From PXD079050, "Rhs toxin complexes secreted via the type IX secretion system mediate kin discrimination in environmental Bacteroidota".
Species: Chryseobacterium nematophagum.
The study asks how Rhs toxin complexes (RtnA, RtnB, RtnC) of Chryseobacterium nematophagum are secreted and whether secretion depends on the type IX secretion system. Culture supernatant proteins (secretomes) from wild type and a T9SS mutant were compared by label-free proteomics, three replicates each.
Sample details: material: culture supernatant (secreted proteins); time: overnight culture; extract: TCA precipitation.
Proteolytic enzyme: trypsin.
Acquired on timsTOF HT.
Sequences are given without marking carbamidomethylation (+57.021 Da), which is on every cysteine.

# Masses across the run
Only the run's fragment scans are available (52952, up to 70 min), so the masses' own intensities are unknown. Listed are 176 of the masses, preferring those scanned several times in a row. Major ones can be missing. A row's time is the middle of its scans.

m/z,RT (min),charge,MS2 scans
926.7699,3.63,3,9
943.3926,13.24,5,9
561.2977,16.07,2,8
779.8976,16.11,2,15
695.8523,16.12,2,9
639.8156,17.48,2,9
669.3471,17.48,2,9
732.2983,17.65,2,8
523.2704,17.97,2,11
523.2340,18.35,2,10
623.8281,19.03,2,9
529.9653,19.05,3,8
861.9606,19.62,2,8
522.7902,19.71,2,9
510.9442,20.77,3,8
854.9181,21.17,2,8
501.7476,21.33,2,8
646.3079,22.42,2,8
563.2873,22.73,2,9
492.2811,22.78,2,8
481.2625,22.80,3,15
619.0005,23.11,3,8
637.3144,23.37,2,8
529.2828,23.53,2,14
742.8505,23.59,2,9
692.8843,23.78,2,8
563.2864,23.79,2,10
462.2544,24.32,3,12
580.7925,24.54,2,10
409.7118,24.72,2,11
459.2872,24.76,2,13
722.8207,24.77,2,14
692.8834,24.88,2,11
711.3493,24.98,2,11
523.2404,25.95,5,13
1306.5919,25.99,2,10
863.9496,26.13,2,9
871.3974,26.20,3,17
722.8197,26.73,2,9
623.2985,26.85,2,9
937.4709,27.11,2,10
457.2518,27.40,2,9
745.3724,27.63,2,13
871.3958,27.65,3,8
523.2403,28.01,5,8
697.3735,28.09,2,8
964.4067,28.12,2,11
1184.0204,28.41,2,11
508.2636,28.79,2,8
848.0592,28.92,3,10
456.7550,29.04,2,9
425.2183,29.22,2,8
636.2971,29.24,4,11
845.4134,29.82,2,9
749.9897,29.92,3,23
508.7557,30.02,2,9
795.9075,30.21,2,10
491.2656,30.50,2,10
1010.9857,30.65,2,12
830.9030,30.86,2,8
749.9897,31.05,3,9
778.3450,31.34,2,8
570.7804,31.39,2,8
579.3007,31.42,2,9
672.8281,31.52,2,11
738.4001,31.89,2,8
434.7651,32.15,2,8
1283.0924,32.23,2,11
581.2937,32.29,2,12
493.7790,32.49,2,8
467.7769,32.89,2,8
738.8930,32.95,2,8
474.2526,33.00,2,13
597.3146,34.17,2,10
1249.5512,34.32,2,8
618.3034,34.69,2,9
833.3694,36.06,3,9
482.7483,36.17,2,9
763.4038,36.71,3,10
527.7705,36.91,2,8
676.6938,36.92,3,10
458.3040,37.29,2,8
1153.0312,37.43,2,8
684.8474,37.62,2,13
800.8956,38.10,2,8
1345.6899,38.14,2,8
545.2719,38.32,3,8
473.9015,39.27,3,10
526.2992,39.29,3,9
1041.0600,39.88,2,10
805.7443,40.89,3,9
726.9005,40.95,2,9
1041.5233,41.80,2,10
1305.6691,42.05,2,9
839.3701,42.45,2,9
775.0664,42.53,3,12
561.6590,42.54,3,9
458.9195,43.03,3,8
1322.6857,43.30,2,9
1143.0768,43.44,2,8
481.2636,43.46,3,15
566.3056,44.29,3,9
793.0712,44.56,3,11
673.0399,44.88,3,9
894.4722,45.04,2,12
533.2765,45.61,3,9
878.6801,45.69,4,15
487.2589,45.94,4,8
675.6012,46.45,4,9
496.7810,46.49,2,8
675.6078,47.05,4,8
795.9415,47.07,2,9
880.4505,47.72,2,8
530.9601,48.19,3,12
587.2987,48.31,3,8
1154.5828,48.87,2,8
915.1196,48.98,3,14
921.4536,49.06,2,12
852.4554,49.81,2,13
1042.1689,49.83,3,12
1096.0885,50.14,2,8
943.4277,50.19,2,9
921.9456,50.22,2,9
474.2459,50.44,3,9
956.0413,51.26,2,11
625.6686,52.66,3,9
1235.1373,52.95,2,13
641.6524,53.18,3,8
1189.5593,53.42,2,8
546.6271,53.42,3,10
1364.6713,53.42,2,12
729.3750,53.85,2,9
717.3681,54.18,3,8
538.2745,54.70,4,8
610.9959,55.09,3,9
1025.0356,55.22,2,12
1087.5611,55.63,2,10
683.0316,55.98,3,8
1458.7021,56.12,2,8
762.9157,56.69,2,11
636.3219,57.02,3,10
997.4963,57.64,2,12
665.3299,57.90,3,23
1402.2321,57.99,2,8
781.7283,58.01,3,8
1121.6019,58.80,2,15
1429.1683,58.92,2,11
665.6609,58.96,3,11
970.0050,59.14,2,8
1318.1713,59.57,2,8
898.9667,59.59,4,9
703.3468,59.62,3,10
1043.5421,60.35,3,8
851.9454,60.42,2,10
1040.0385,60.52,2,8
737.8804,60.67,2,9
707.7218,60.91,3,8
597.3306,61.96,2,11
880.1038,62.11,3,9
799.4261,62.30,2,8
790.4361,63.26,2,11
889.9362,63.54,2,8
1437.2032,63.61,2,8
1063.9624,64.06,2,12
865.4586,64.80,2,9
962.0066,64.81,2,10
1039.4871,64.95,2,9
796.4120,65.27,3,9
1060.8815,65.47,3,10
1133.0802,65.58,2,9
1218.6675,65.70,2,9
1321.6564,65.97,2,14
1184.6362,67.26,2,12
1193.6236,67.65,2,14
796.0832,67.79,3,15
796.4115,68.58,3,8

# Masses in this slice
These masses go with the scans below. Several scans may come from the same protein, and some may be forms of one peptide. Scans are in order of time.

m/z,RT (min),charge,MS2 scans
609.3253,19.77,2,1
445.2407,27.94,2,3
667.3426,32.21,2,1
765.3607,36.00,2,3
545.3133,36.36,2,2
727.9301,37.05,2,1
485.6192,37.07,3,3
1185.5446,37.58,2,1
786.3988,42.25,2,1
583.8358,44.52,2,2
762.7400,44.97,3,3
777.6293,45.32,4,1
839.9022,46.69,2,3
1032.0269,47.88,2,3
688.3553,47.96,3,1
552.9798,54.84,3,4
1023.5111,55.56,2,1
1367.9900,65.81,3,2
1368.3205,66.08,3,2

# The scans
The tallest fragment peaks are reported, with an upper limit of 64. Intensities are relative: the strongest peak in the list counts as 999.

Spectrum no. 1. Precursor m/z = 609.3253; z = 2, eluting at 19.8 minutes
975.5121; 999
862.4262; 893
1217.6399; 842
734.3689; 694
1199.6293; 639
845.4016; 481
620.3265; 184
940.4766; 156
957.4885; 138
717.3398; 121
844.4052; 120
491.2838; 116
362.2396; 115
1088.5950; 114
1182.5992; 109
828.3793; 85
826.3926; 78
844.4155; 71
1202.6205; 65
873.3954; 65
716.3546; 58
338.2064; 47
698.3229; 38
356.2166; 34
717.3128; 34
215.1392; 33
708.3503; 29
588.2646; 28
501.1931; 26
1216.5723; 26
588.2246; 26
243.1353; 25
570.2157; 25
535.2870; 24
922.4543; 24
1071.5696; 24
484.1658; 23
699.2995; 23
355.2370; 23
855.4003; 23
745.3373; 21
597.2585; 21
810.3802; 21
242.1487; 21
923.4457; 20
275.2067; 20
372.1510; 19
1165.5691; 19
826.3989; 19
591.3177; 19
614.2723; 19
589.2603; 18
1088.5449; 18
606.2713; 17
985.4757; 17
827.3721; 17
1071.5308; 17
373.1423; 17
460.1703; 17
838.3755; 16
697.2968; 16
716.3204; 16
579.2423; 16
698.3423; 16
Explained peaks: 275.2067 y2; 362.2396 y3; 491.2838 y4; 620.3265 y5; 734.3689 y6; 862.4262 y7; 975.5121 y8; 1088.5950 y9; 243.1353 b2; 356.2166 b3; 1071.5308 b9; 716.3546 y6-H2O; 717.3398 y6-NH3; 844.4155 y7-H2O; 845.4016 y7-NH3; 1071.5696 y9-NH3; 338.2064 b3-H2O; 215.1392 a2; 1217.6399 precursor; 242.1487 LQ internal; 355.2370 LLQ internal; 372.1510 QNE internal; 460.1703 NEES internal; 501.1931 QNEE internal
Ranking:
#1 ELLQNEESKK (99%)

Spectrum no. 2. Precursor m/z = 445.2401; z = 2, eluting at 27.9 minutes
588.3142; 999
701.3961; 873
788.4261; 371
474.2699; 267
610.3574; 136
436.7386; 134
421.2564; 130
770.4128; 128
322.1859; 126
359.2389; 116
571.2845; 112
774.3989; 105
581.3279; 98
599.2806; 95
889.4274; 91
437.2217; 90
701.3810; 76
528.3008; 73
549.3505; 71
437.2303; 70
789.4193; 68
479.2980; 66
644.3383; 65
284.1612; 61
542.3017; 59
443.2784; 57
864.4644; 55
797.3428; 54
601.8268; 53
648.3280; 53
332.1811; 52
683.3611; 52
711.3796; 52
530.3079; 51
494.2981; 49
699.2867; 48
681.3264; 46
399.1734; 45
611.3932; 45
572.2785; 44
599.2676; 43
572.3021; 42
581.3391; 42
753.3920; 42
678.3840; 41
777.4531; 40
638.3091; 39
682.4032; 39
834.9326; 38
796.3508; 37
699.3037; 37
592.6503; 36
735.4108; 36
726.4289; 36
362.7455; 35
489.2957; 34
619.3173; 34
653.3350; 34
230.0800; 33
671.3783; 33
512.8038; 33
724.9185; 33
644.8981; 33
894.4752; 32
Explained peaks: 359.2389 y3; 474.2699 y4; 588.3142 y5; 701.3961 y6; 788.4261 y7; 571.2845 y5-NH3; 770.4128 y7-H2O; 284.1612 b3-H2O; 230.0800 ND internal
Ranking:
#1 TSLNDALR (99%)

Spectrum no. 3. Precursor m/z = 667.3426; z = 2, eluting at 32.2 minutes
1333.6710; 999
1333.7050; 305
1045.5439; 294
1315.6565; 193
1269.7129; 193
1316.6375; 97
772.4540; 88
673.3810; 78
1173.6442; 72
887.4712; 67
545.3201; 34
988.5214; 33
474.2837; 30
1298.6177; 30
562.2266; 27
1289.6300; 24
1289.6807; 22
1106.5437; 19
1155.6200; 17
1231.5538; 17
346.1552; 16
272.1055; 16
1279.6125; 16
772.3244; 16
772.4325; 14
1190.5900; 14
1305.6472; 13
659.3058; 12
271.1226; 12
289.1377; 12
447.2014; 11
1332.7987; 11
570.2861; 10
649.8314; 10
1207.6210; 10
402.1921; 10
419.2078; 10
Explained peaks: 474.2837 y3; 545.3201 y4; 673.3810 y5; 772.4540 y6; 887.4712 y7; 988.5214 y8; 1045.5439 y9; 1173.6442 y10; 289.1377 b2; 346.1552 b3; 447.2014 b4; 562.2266 b5; 1155.6200 y10-H2O; 271.1226 b2-H2O; 272.1055 b2-NH3; 772.3244 b7-NH3; 419.2078 a4; 1333.6710 precursor
Ranking:
#1 CKGTDVQAWIR (99%)

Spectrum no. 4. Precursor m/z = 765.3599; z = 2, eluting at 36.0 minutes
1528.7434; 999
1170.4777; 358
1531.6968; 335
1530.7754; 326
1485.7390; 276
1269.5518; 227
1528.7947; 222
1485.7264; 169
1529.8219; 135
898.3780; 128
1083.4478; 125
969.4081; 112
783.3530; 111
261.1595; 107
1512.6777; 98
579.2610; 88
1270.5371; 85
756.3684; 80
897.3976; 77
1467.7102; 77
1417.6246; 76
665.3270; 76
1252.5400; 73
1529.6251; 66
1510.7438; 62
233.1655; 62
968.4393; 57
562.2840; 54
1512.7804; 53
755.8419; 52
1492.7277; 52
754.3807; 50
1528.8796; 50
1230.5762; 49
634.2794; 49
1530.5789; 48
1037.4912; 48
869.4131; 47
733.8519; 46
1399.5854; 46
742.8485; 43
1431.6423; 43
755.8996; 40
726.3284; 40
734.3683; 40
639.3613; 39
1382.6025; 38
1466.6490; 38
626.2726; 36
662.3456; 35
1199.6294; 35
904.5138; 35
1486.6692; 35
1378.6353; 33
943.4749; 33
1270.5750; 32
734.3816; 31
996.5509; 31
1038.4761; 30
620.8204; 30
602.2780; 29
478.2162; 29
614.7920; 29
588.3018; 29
Explained peaks: 478.2162 y4; 579.2610 y5; 726.3284 y6; 783.3530 y7; 897.3976 y8; 968.4393 y9; 1083.4478 y10; 1170.4777 y11; 1269.5518 y12; 261.1595 b2; 562.2840 b5; 1252.5400 y12-NH3; 626.2726 y12-H2O++; 1399.5854 y13-NH3; 233.1655 a2; 756.3684 precursor-H2O++
Ranking:
#1 IFVSDANGFTEDSK (99%)

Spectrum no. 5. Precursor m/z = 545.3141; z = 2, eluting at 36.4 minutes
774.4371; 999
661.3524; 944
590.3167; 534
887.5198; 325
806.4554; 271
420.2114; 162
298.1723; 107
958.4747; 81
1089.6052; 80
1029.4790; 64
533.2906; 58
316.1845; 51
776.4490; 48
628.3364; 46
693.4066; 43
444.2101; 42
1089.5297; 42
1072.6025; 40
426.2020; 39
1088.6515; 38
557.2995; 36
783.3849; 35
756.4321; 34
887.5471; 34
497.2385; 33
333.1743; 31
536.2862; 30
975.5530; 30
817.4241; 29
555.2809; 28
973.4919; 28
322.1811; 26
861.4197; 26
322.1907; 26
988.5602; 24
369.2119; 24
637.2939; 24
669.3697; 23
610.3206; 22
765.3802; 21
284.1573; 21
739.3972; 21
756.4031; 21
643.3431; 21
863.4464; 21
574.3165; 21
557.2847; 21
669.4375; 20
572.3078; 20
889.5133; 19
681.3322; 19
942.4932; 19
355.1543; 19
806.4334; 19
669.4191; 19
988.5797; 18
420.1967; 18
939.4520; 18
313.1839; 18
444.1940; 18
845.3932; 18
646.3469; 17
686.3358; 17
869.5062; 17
Explained peaks: 333.1743 y3; 420.2114 y4; 533.2906 y5; 590.3167 y6; 661.3524 y7; 774.4371 y8; 887.5198 y9; 988.5602 y10; 316.1845 b3; 572.3078 y6-H2O; 643.3431 y7-H2O; 756.4321 y8-H2O; 869.5062 y9-H2O; 298.1723 b3-H2O
Ranking:
#1 TTILAGISDAK (99%)

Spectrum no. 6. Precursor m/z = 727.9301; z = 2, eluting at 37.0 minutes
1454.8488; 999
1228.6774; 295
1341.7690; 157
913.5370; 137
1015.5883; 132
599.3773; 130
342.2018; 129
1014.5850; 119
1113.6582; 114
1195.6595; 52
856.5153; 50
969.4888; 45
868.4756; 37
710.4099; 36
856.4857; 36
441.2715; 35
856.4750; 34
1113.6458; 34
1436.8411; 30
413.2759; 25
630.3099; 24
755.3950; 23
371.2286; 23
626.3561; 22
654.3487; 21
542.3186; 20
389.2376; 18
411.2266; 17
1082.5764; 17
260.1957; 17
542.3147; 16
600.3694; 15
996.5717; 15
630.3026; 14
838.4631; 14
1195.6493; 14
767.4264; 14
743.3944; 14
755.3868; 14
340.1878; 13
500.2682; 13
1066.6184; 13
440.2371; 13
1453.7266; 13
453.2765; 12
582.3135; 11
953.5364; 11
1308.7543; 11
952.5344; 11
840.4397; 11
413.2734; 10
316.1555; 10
Explained peaks: 260.1957 y2; 389.2376 y3; 599.3773 y5; 856.5153 y7; 913.5370 y8; 1014.5850 y9; 1113.6458 y10; 1228.6774 y11; 1341.7690 y12; 342.2018 b3; 441.2715 b4; 542.3186 b5; 856.4750 b8; 953.5364 b9; 1066.6184 b10; 1195.6595 b11; 1308.7543 b12; 371.2286 y3-H2O; 996.5717 y9-H2O; 710.4099 b7-NH3; 838.4631 b8-H2O; 413.2759 a4; 1454.8488 precursor; 340.1878 EPI internal; 1015.5883 y9 isotope
Ranking:
#1 IIDVTGKEPIEIK (99%)

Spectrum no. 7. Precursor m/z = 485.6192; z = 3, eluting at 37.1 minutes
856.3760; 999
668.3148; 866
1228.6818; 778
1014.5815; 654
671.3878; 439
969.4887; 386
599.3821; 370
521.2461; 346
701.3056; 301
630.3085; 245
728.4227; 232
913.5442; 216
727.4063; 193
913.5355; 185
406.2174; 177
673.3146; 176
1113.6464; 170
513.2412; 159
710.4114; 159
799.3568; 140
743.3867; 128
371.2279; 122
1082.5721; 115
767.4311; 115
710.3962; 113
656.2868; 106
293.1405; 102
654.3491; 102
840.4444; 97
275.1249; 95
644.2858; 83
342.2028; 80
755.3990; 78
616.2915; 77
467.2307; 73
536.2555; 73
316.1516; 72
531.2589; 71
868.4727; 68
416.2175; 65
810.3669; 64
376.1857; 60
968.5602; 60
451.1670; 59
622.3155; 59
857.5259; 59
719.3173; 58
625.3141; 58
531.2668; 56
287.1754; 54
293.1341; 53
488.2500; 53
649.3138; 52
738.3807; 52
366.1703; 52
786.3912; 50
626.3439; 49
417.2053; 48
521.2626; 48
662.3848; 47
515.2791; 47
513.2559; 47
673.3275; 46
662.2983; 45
The same neutral mass as scan 6, in a different charge state and at about the same time. Recurring here: scan 6's b3, y5, y8, y9, y10 and y11.
Explained peaks: 599.3821 y5; 728.4227 y6; 913.5355 y8; 1014.5815 y9; 1113.6464 y10; 1228.6818 y11; 671.3878 y12++; 342.2028 b3; 371.2279 y3-H2O; 662.3848 y12-H2O++; 710.4114 b7-NH3; 316.1516 DVT internal; 416.2175 TGKE internal
Ranking:
#1 IIDVTGKEPIEIK (99%)

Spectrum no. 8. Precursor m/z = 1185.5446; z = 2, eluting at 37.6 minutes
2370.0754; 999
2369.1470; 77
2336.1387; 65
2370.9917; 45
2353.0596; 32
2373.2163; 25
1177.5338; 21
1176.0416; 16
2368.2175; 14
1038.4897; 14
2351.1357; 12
Explained peaks: 1038.4897 y18++; 2370.0754 precursor
Ranking:
#1 YMAFANNNIYVTNDKYDGEK (60%)

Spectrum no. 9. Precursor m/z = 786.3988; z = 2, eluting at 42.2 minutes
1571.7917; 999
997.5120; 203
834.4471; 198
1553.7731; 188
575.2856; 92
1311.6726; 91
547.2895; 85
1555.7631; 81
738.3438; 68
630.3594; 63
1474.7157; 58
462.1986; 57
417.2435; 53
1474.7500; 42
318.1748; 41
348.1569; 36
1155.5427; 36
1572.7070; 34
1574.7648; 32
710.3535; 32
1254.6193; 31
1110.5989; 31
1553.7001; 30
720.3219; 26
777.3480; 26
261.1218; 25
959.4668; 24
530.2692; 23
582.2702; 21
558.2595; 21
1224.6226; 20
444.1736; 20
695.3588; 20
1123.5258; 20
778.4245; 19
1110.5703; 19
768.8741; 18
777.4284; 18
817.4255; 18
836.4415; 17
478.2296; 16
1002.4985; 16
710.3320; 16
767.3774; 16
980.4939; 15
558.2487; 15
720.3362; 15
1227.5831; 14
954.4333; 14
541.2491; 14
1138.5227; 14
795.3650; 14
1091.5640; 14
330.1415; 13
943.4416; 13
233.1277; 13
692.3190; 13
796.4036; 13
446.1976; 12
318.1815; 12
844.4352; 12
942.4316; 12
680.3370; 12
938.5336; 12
Explained peaks: 318.1748 y3; 417.2435 y4; 630.3594 y6; 777.4284 y7; 834.4471 y8; 997.5120 y9; 1110.5989 y10; 1224.6226 y11; 1311.6726 y12; 1474.7157 y13; 261.1218 b2; 348.1569 b3; 462.1986 b4; 575.2856 b5; 738.3438 b6; 795.3650 b7; 942.4316 b8; 1155.5427 b10; 1254.6193 b11; 817.4255 y8-NH3; 980.4939 y9-NH3; 547.2895 y10-NH3++; 330.1415 b3-H2O; 558.2595 b5-NH3; 720.3362 b6-H2O; 777.3480 b7-H2O; 1138.5227 b10-NH3; 233.1277 a2; 710.3535 a6; 767.3774 a7; 1571.7917 precursor; 478.2296 YSNL internal; 943.4416 b8 isotope
Ranking:
#1 PYSNLYGFNVVNGK (99%)

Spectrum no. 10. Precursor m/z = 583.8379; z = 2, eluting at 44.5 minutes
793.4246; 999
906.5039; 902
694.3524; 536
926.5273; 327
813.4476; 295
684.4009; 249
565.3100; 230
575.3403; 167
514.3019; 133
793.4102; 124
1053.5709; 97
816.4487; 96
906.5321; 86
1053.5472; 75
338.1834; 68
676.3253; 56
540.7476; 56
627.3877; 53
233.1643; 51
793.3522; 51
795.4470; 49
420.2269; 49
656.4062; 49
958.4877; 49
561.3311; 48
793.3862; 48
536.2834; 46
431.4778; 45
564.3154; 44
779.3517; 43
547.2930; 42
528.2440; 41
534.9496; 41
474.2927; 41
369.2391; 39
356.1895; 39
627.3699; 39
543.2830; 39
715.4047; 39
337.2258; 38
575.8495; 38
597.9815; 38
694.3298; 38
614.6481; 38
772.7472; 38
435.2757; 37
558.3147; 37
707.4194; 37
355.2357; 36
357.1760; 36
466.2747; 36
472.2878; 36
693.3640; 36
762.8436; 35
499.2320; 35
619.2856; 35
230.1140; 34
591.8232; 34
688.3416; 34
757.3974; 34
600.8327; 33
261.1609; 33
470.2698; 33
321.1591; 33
Explained peaks: 338.1834 y2; 565.3100 y4; 694.3524 y5; 793.4246 y6; 906.5039 y7; 1053.5709 y8; 261.1609 b2; 321.1591 y2-NH3; 420.2269 y3-NH3; 233.1643 a2; 357.1760 VEQ internal
Ranking:
#1 LFIVEQVYR (95%)
Probable second peptide in the scan: QILEGIEIPR, charge 2, m/z 584.34; its peaks: 355.2357 b3; 514.3019 y4; 627.3877 y5; 684.4009 y6; 813.4476 y7; 926.5273 y8

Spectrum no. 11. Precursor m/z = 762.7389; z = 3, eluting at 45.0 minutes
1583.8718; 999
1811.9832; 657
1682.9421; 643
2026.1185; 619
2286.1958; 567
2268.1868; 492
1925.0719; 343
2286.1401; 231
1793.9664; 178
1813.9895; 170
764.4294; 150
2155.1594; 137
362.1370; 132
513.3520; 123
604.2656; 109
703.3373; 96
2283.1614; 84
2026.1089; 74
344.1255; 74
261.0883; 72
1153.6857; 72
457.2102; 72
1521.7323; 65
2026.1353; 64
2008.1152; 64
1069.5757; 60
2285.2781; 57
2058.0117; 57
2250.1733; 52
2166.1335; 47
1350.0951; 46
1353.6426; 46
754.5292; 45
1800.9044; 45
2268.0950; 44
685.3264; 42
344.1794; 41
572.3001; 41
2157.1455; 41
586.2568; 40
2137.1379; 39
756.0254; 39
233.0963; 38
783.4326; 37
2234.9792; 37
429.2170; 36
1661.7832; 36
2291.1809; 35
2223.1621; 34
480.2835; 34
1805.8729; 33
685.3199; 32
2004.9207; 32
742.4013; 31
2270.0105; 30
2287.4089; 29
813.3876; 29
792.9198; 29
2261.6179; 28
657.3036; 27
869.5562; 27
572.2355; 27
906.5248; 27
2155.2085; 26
Explained peaks: 513.3520 y4; 754.5292 y6; 869.5562 y7; 1153.6857 y9; 1583.8718 y13; 1682.9421 y14; 1811.9832 y15; 1925.0719 y16; 2026.1089 y17; 2155.1594 y18; 261.0883 b2; 362.1370 b3; 604.2656 b5; 703.3373 b6; 783.4326 y13-H2O++; 1793.9664 y15-H2O; 2008.1152 y17-H2O; 2137.1379 y18-H2O; 1069.5757 y18-NH3++; 344.1255 b3-H2O; 457.2102 b4-H2O; 586.2568 b5-H2O; 685.3199 b6-H2O; 233.0963 a2; 2286.1958 precursor; 344.1794 ETI internal
Ranking:
#1 METIEVGPFEFHDKIPLKR (99%)

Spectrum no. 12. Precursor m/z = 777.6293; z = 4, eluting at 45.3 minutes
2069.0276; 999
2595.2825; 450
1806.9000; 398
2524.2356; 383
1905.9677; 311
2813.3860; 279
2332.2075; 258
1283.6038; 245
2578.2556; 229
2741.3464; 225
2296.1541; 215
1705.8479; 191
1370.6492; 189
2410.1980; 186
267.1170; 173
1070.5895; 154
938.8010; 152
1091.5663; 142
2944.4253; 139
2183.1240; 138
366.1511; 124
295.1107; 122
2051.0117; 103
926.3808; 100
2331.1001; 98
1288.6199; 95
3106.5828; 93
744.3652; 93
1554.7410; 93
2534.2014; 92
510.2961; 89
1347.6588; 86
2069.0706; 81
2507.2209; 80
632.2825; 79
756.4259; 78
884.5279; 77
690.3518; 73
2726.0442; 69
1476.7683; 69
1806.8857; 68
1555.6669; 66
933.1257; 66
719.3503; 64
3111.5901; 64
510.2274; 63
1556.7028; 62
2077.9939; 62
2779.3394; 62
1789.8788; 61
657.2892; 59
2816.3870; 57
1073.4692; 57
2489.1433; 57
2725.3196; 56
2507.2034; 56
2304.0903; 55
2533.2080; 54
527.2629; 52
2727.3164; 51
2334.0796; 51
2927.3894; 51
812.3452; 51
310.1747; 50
Explained peaks: 310.1747 y2; 510.2961 y4; 756.4259 y6; 884.5279 y7; 1070.5895 y9; 1476.7683 y12; 1705.8479 y14; 1806.8857 y15; 1905.9677 y16; 2069.0276 y17; 690.3518 y17+++; 1091.5663 y18++; 2296.1541 y19; 2410.1980 y20; 2524.2356 y21; 2595.2825 y22; 2813.3860 y24; 2944.4253 y25; 295.1107 b2; 366.1511 b3; 812.3452 b7; 926.3808 b8; 1789.8788 y15-NH3; 2051.0117 y17-H2O; 2507.2034 y21-NH3; 2578.2556 y22-NH3; 2725.3196 y23-NH3; 2927.3894 y25-NH3; 1283.6038 b11-H2O; 2334.0796 b20-H2O; 267.1170 a2
Ranking:
#1 YMAFANNNIYVTNDKYDGEKFVSIYK (99%)

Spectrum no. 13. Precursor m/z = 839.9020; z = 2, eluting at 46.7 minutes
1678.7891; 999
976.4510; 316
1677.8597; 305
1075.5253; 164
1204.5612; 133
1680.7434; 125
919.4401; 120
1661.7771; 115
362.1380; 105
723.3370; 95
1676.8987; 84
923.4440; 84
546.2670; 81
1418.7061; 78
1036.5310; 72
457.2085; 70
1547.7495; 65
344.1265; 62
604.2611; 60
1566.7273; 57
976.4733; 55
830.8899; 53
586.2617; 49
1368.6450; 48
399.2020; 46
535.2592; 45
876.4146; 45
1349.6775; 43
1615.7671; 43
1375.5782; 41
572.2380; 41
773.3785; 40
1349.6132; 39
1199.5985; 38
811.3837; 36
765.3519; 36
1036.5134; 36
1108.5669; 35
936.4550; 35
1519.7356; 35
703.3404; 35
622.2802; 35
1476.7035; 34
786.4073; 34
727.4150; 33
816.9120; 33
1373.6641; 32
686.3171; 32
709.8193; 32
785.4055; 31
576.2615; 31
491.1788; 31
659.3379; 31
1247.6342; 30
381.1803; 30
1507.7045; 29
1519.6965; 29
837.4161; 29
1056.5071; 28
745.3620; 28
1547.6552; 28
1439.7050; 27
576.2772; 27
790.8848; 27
Compared with scan 11, this peptide measures about 607.41 Da lighter. Shared peaks include scan 11's b3, b5 and b6. Moved by the same mass: scan 11's y9 to 546.2670 (y4 here), y13 to 976.4510 (y8 here), y14 to 1075.5253 (y9 here), y15 to 1204.5612 (y10 here), y17 to 1418.7061 (y12 here).
Explained peaks: 399.2020 y3; 546.2670 y4; 919.4401 y7; 976.4510 y8; 1075.5253 y9; 1204.5612 y10; 659.3379 y11++; 1418.7061 y12; 1547.7495 y13; 362.1380 b3; 604.2611 b5; 703.3404 b6; 344.1265 b3-H2O; 457.2085 b4-H2O; 586.2617 b5-H2O; 576.2772 a5; 830.8899 precursor-H2O++; 1678.7891 precursor
Ranking:
#1 METIEVGPFEFHDK (99%)

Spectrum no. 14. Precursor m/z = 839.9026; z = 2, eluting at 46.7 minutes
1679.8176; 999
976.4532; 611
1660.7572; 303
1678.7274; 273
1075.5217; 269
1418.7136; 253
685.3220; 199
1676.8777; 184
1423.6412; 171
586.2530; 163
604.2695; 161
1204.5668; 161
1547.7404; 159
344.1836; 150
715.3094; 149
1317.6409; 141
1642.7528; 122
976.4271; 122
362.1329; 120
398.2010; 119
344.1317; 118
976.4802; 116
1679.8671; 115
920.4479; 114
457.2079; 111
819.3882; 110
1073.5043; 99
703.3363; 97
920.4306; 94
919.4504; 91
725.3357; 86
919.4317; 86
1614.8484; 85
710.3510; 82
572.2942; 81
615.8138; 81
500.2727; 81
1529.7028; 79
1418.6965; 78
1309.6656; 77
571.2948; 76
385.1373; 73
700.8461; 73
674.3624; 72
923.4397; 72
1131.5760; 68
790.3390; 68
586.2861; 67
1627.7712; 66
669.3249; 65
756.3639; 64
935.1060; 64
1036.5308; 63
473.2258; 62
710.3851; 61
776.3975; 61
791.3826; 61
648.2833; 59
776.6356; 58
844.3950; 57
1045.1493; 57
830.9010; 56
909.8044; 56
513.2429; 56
Same precursor as scan 13 and at about the same time. Recurring here: that scan's b5, b6, y7, y8, y9, y10, y12 and y13.
Explained peaks: 919.4317 y7; 976.4532 y8; 1075.5217 y9; 1204.5668 y10; 1317.6409 y11; 1418.6965 y12; 1547.7404 y13; 604.2695 b5; 703.3363 b6; 700.8461 y12-H2O++; 344.1317 b3-H2O; 457.2079 b4-H2O; 586.2530 b5-H2O; 685.3220 b6-H2O; 344.1836 ETI internal; 473.2258 ETIE internal; 920.4306 y7 isotope
Ranking:
#1 METIEVGPFEFHDK (99%)

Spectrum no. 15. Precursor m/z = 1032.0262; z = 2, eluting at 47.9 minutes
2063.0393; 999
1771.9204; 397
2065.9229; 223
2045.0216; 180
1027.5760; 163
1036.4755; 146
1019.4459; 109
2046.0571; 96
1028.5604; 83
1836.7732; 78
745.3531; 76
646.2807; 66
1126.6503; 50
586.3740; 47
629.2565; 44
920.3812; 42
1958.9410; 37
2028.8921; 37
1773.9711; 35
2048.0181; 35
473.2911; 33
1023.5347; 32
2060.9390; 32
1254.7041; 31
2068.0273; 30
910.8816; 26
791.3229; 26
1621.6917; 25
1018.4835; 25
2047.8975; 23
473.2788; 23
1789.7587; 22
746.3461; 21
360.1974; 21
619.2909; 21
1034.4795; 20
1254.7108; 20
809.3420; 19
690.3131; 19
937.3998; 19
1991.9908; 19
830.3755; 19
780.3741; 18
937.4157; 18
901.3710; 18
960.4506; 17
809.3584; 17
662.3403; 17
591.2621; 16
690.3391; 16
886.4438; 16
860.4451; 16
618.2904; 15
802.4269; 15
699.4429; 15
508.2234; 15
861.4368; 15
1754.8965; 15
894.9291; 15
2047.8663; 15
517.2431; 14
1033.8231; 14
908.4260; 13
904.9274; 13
Explained peaks: 360.1974 y3; 473.2788 y4; 586.3740 y5; 699.4429 y6; 1027.5760 y9; 1126.6503 y10; 1254.7041 y11; 802.4269 y14++; 1771.9204 y16; 517.2431 b5; 646.2807 b6; 809.3420 b7; 937.3998 b8; 1036.4755 b9; 1754.8965 y16-NH3; 629.2565 b6-NH3; 791.3229 b7-H2O; 920.3812 b8-NH3; 1019.4459 b9-NH3; 618.2904 a6; 2063.0393 precursor
Ranking:
#1 QYPAGEYQVPCALIIGQR (99%)

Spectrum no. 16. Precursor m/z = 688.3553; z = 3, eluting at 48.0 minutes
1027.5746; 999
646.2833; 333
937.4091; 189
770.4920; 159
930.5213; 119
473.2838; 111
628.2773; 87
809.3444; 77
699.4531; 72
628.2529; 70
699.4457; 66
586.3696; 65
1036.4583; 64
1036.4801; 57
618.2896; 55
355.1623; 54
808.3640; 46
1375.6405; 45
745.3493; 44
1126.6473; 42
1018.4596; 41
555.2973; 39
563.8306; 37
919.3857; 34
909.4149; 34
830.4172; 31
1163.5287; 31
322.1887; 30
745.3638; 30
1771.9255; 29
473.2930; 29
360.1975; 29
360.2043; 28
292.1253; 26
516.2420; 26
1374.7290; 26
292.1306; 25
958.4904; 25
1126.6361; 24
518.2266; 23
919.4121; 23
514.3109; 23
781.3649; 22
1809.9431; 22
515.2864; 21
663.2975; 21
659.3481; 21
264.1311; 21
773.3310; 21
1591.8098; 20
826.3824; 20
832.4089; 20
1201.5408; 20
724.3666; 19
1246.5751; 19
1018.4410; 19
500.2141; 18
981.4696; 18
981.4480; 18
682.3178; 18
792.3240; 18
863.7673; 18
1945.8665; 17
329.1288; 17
Same neutral mass as scan 15, in a different charge state and at about the same time. Recurring here: scan 15's b9, y3, y4, y5, y6, y9, y10 and y16.
Explained peaks: 360.1975 y3; 473.2838 y4; 586.3696 y5; 699.4531 y6; 770.4920 y7; 930.5213 y8; 1027.5746 y9; 1126.6361 y10; 563.8306 y10++; 1771.9255 y16; 292.1306 b2; 646.2833 b6; 809.3444 b7; 937.4091 b8; 1036.4801 b9; 500.2141 b5-NH3; 628.2773 b6-H2O; 792.3240 b7-NH3; 919.3857 b8-H2O; 1018.4596 b9-H2O; 264.1311 a2; 618.2896 a6; 909.4149 a8; 329.1288 PCA internal; 355.1623 PAGE internal; 518.2266 PAGEY internal; 555.2973 PCALI internal
Ranking:
#1 QYPAGEYQVPCALIIGQR (99%)

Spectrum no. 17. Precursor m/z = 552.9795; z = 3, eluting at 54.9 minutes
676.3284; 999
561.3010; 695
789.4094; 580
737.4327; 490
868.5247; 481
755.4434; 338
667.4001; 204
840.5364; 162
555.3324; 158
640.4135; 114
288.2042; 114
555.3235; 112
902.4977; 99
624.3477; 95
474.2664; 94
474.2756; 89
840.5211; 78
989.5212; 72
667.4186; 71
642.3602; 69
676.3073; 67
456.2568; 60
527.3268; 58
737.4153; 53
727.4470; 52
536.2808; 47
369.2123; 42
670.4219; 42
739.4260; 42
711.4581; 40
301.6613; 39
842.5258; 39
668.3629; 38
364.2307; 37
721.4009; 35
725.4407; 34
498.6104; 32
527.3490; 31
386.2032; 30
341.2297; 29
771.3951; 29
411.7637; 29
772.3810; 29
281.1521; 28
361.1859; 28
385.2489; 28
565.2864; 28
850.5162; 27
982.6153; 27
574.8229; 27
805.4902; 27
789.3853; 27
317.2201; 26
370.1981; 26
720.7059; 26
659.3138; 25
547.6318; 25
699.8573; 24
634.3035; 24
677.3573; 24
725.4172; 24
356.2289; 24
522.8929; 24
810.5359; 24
Explained peaks: 288.2042 y2; 474.2664 y4; 561.3010 y5; 281.1521 y5++; 676.3284 y6; 789.4094 y7; 902.4977 y8; 989.5212 y9; 341.2297 b3; 456.2568 b4; 555.3235 b5; 755.4434 b7; 868.5247 b8; 771.3951 y7-H2O; 772.3810 y7-NH3; 386.2032 y7-H2O++; 737.4327 b7-H2O; 369.2123 b7-H2O++; 850.5162 b8-H2O; 527.3268 a5; 727.4470 a7; 840.5364 a8
Ranking:
#1 AIRDVISLLDSGELR (99%)

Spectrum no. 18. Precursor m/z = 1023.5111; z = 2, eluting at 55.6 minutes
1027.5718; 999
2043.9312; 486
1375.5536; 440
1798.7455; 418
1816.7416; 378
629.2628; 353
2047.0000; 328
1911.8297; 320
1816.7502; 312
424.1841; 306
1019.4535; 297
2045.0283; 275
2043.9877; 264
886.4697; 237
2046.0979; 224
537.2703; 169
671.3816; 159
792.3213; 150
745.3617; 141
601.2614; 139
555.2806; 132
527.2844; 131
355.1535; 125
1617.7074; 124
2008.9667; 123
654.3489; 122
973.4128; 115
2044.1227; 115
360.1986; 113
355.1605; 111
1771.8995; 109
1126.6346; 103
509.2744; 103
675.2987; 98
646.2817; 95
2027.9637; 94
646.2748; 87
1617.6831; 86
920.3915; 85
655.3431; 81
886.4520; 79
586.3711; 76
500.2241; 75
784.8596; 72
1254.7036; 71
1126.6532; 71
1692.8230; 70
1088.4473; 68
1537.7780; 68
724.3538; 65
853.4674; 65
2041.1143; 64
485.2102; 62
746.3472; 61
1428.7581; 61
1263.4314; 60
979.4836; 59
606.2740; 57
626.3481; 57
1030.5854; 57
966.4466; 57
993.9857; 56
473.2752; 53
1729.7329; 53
Compared with scan 15, the neutral mass is about 17.03 Da lighter. The peaks in common include scan 15's y3, y4, y5, y9, y10, y11 and y16. Shifted by that mass: scan 15's b6 to 629.2628, b7 to 792.3213, b9 to 1019.4535.
Explained peaks: 360.1986 y3; 473.2752 y4; 586.3711 y5; 1027.5718 y9; 1126.6346 y10; 1254.7036 y11; 1771.8995 y16; 886.4697 y16++; 629.2628 b6; 792.3213 b7; 920.3915 b8; 1019.4535 b9; 601.2614 a6; 355.1605 PAGE internal; 646.2817 PAGEYQ internal
Ranking:
#1 (-17.03)-QYPAGEYQVPCALIIGQR (90%)

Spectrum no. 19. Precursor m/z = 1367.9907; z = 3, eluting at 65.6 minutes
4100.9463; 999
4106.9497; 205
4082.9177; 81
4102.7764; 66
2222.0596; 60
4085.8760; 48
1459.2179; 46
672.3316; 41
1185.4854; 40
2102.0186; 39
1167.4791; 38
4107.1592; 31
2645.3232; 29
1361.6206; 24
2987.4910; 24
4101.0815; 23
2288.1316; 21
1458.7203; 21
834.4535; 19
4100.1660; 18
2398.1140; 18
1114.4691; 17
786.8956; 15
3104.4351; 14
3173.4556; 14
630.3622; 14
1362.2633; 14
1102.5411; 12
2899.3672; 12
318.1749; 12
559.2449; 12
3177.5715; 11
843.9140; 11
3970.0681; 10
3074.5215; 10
Explained peaks: 318.1749 y3; 630.3622 y6; 834.4535 y8; 843.9140 y15++; 2102.0186 y19; 2288.1316 y21; 2645.3232 y24; 1458.7203 y27++; 2987.4910 y28; 3074.5215 y29; 1114.4691 b10; 1185.4854 b11; 3104.4351 b29; 2899.3672 y27-NH3; 1167.4791 b11-H2O; 2398.1140 b23-NH3; 1361.6206 precursor-H2O+++; 4100.9463 precursor; 1459.2179 y27++ isotope
Ranking:
#1 VYTMDMNATSAPSSPLFSVTNSIDPYSNLYGFNVVNGK via the M+1 peak (90%)

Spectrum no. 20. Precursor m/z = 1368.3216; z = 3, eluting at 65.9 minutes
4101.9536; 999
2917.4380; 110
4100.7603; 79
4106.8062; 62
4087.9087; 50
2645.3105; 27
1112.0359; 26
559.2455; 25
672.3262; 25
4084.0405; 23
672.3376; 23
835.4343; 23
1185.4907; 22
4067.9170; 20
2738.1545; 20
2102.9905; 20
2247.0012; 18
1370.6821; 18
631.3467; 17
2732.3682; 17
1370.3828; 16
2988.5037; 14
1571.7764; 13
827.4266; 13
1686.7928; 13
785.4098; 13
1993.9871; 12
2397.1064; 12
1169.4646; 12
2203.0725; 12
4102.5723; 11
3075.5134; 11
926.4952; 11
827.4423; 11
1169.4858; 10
Explained peaks: 1571.7764 y14; 1686.7928 y15; 2645.3105 y24; 2732.3682 y25; 1185.4907 b11; 2397.1064 b23-H2O
Ranking:
#1 VYTMDMNATSAPSSPLFSVTNSIDPYSNLYGFNVVNGK via the M+2 peak (30%)
#2 VYTMDMNATSAPSSPLFSVTNSIDPYSNLYGFNVVN(+0.98)GK via the M+1 peak (15%)
#3 VYTMDMNATSAPSSPLFSVTN(+0.98)SIDPYSNLYGFNVVNGK via the M+1 peak (10%)
Deamidation and a 13C precursor both add about 1 Da.

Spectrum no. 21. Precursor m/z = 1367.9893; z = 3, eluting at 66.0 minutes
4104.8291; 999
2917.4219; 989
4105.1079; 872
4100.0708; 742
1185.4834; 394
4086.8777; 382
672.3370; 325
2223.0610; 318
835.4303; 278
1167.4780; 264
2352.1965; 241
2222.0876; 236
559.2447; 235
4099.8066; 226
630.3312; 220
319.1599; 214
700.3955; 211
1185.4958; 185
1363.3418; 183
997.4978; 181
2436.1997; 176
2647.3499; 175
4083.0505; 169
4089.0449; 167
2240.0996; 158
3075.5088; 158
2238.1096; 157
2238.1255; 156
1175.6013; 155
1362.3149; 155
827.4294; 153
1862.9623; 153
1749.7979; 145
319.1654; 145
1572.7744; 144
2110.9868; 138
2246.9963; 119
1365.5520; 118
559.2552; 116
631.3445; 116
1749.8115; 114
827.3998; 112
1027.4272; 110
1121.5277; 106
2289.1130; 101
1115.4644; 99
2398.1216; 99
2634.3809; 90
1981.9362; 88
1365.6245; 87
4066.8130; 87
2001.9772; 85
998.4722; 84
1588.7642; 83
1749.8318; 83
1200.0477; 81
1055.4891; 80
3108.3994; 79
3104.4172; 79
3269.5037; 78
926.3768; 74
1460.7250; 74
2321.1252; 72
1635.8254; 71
Explained peaks: 319.1599 y3; 631.3445 y6; 835.4303 y8; 1572.7744 y14; 2001.9772 y18; 2289.1130 y21; 2436.1997 y22; 2917.4219 y27; 3075.5088 y29; 1588.7642 y30++; 926.3768 b8; 1027.4272 b9; 1185.4958 b11; 3104.4172 b29; 1167.4780 b11-H2O; 1981.9362 b19-H2O; 2398.1216 b23-NH3; 1362.3149 precursor-NH3+++
Ranking:
#1 VYTMDMNATSAPSSPLFSVTNSIDPYSNLYGFNVVN(+0.98)GK (80%)

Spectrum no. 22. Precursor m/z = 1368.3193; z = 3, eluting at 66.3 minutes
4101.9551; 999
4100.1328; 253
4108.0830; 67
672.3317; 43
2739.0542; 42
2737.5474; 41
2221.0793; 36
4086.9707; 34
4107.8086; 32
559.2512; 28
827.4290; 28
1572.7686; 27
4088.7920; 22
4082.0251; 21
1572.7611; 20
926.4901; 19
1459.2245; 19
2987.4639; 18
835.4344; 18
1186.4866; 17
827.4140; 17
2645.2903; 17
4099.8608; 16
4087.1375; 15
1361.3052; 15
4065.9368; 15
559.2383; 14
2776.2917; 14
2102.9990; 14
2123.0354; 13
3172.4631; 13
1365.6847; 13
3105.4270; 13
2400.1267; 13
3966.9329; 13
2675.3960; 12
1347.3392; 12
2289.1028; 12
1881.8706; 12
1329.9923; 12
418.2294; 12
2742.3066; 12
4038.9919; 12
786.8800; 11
Explained peaks: 418.2294 y4; 835.4344 y8; 1572.7686 y14; 786.8800 y14++; 2102.9990 y19; 2289.1028 y21; 1459.2245 y27++
Ranking:
#1 VYTMDMNATSAPSSPLFSVTNSIDPYSNLYGFNVVN(+0.98)GK via the M+1 peak (30%)
#2 VYTMDMN(+0.98)ATSAPSSPLFSVTNSIDPYSNLYGFNVVN(+0.98)GK (25%)
Deamidation and a 13C precursor both add about 1 Da.

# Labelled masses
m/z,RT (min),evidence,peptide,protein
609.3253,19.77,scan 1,ELLQNEESKK,"2,3,4,5-tetrahydropyridine-2,6-dicarboxylate N-succinyltransferase (A0A3M7LCY1)"
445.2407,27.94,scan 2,TSLNDALR,"2,3,4,5-tetrahydropyridine-2,6-dicarboxylate N-succinyltransferase (A0A3M7LCY1)"
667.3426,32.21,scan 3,CKGTDVQAWIR,"LYZ of Gallus gallus, a contaminant"
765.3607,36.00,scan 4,IFVSDANGFTEDSK,YncE family protein (A0A3M7LA37)
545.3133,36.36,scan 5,TTILAGISDAK,YncE family protein (A0A3M7LA37)
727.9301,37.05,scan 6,IIDVTGKEPIEIK,"2,3,4,5-tetrahydropyridine-2,6-dicarboxylate N-succinyltransferase (A0A3M7LCY1)"
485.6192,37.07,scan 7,IIDVTGKEPIEIK,"2,3,4,5-tetrahydropyridine-2,6-dicarboxylate N-succinyltransferase (A0A3M7LCY1)"
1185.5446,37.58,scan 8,YMAFANNNIYVTNDKYDGEK (uncertain),"YncE family protein (A0A3M7LA37), if the peptide is right"
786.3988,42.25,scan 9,PYSNLYGFNVVNGK,YncE family protein (A0A3M7LA37)
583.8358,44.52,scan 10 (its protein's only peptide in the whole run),LFIVEQVYR,rlmH (rests on one peptide)
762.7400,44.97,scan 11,METIEVGPFEFHDKIPLKR,"2,3,4,5-tetrahydropyridine-2,6-dicarboxylate N-succinyltransferase (A0A3M7LCY1)"
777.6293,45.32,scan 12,YMAFANNNIYVTNDKYDGEKFVSIYK,YncE family protein (A0A3M7LA37)
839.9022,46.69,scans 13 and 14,METIEVGPFEFHDK,"2,3,4,5-tetrahydropyridine-2,6-dicarboxylate N-succinyltransferase (A0A3M7LCY1)"
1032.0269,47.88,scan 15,QYPAGEYQVPCALIIGQR,"2,3,4,5-tetrahydropyridine-2,6-dicarboxylate N-succinyltransferase (A0A3M7LCY1)"
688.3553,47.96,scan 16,QYPAGEYQVPCALIIGQR,"2,3,4,5-tetrahydropyridine-2,6-dicarboxylate N-succinyltransferase (A0A3M7LCY1)"
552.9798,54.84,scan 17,AIRDVISLLDSGELR,"2,3,4,5-tetrahydropyridine-2,6-dicarboxylate N-succinyltransferase (A0A3M7LCY1)"
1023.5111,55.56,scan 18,(-17.03)-QYPAGEYQVPCALIIGQR,"2,3,4,5-tetrahydropyridine-2,6-dicarboxylate N-succinyltransferase (A0A3M7LCY1)"
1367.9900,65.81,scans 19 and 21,VYTMDMNATSAPSSPLFSVTNSIDPYSNLYGFNVVNGK via the M+1 peak,YncE family protein (A0A3M7LA37)
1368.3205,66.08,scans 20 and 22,VYTMDMNATSAPSSPLFSVTNSIDPYSNLYGFNVVN(+0.98)GK via the M+1 peak (only a guess),"YncE family protein (A0A3M7LA37), if the peptide is right"

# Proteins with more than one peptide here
- Scans 1, 2, 6, 7, 11, 13, 14, 15, 16, 17 and 18: 7 peptides of 2,3,4,5-tetrahydropyridine-2,6-dicarboxylate N-succinyltransferase (D1632_10900, A0A3M7LCY1). These scans cover residues 15-39, 67-85, 203-215, 232-249 and 257-264 of its 270 residues.
- Scans 4, 5, 9, 12 and 19: 5 peptides of YncE family protein (D1632_07235, A0A3M7LA37). These scans cover residues 123-148, 242-252 and 269-320 of its 346 residues. Scans 8, 20, 21 and 22 may belong here too.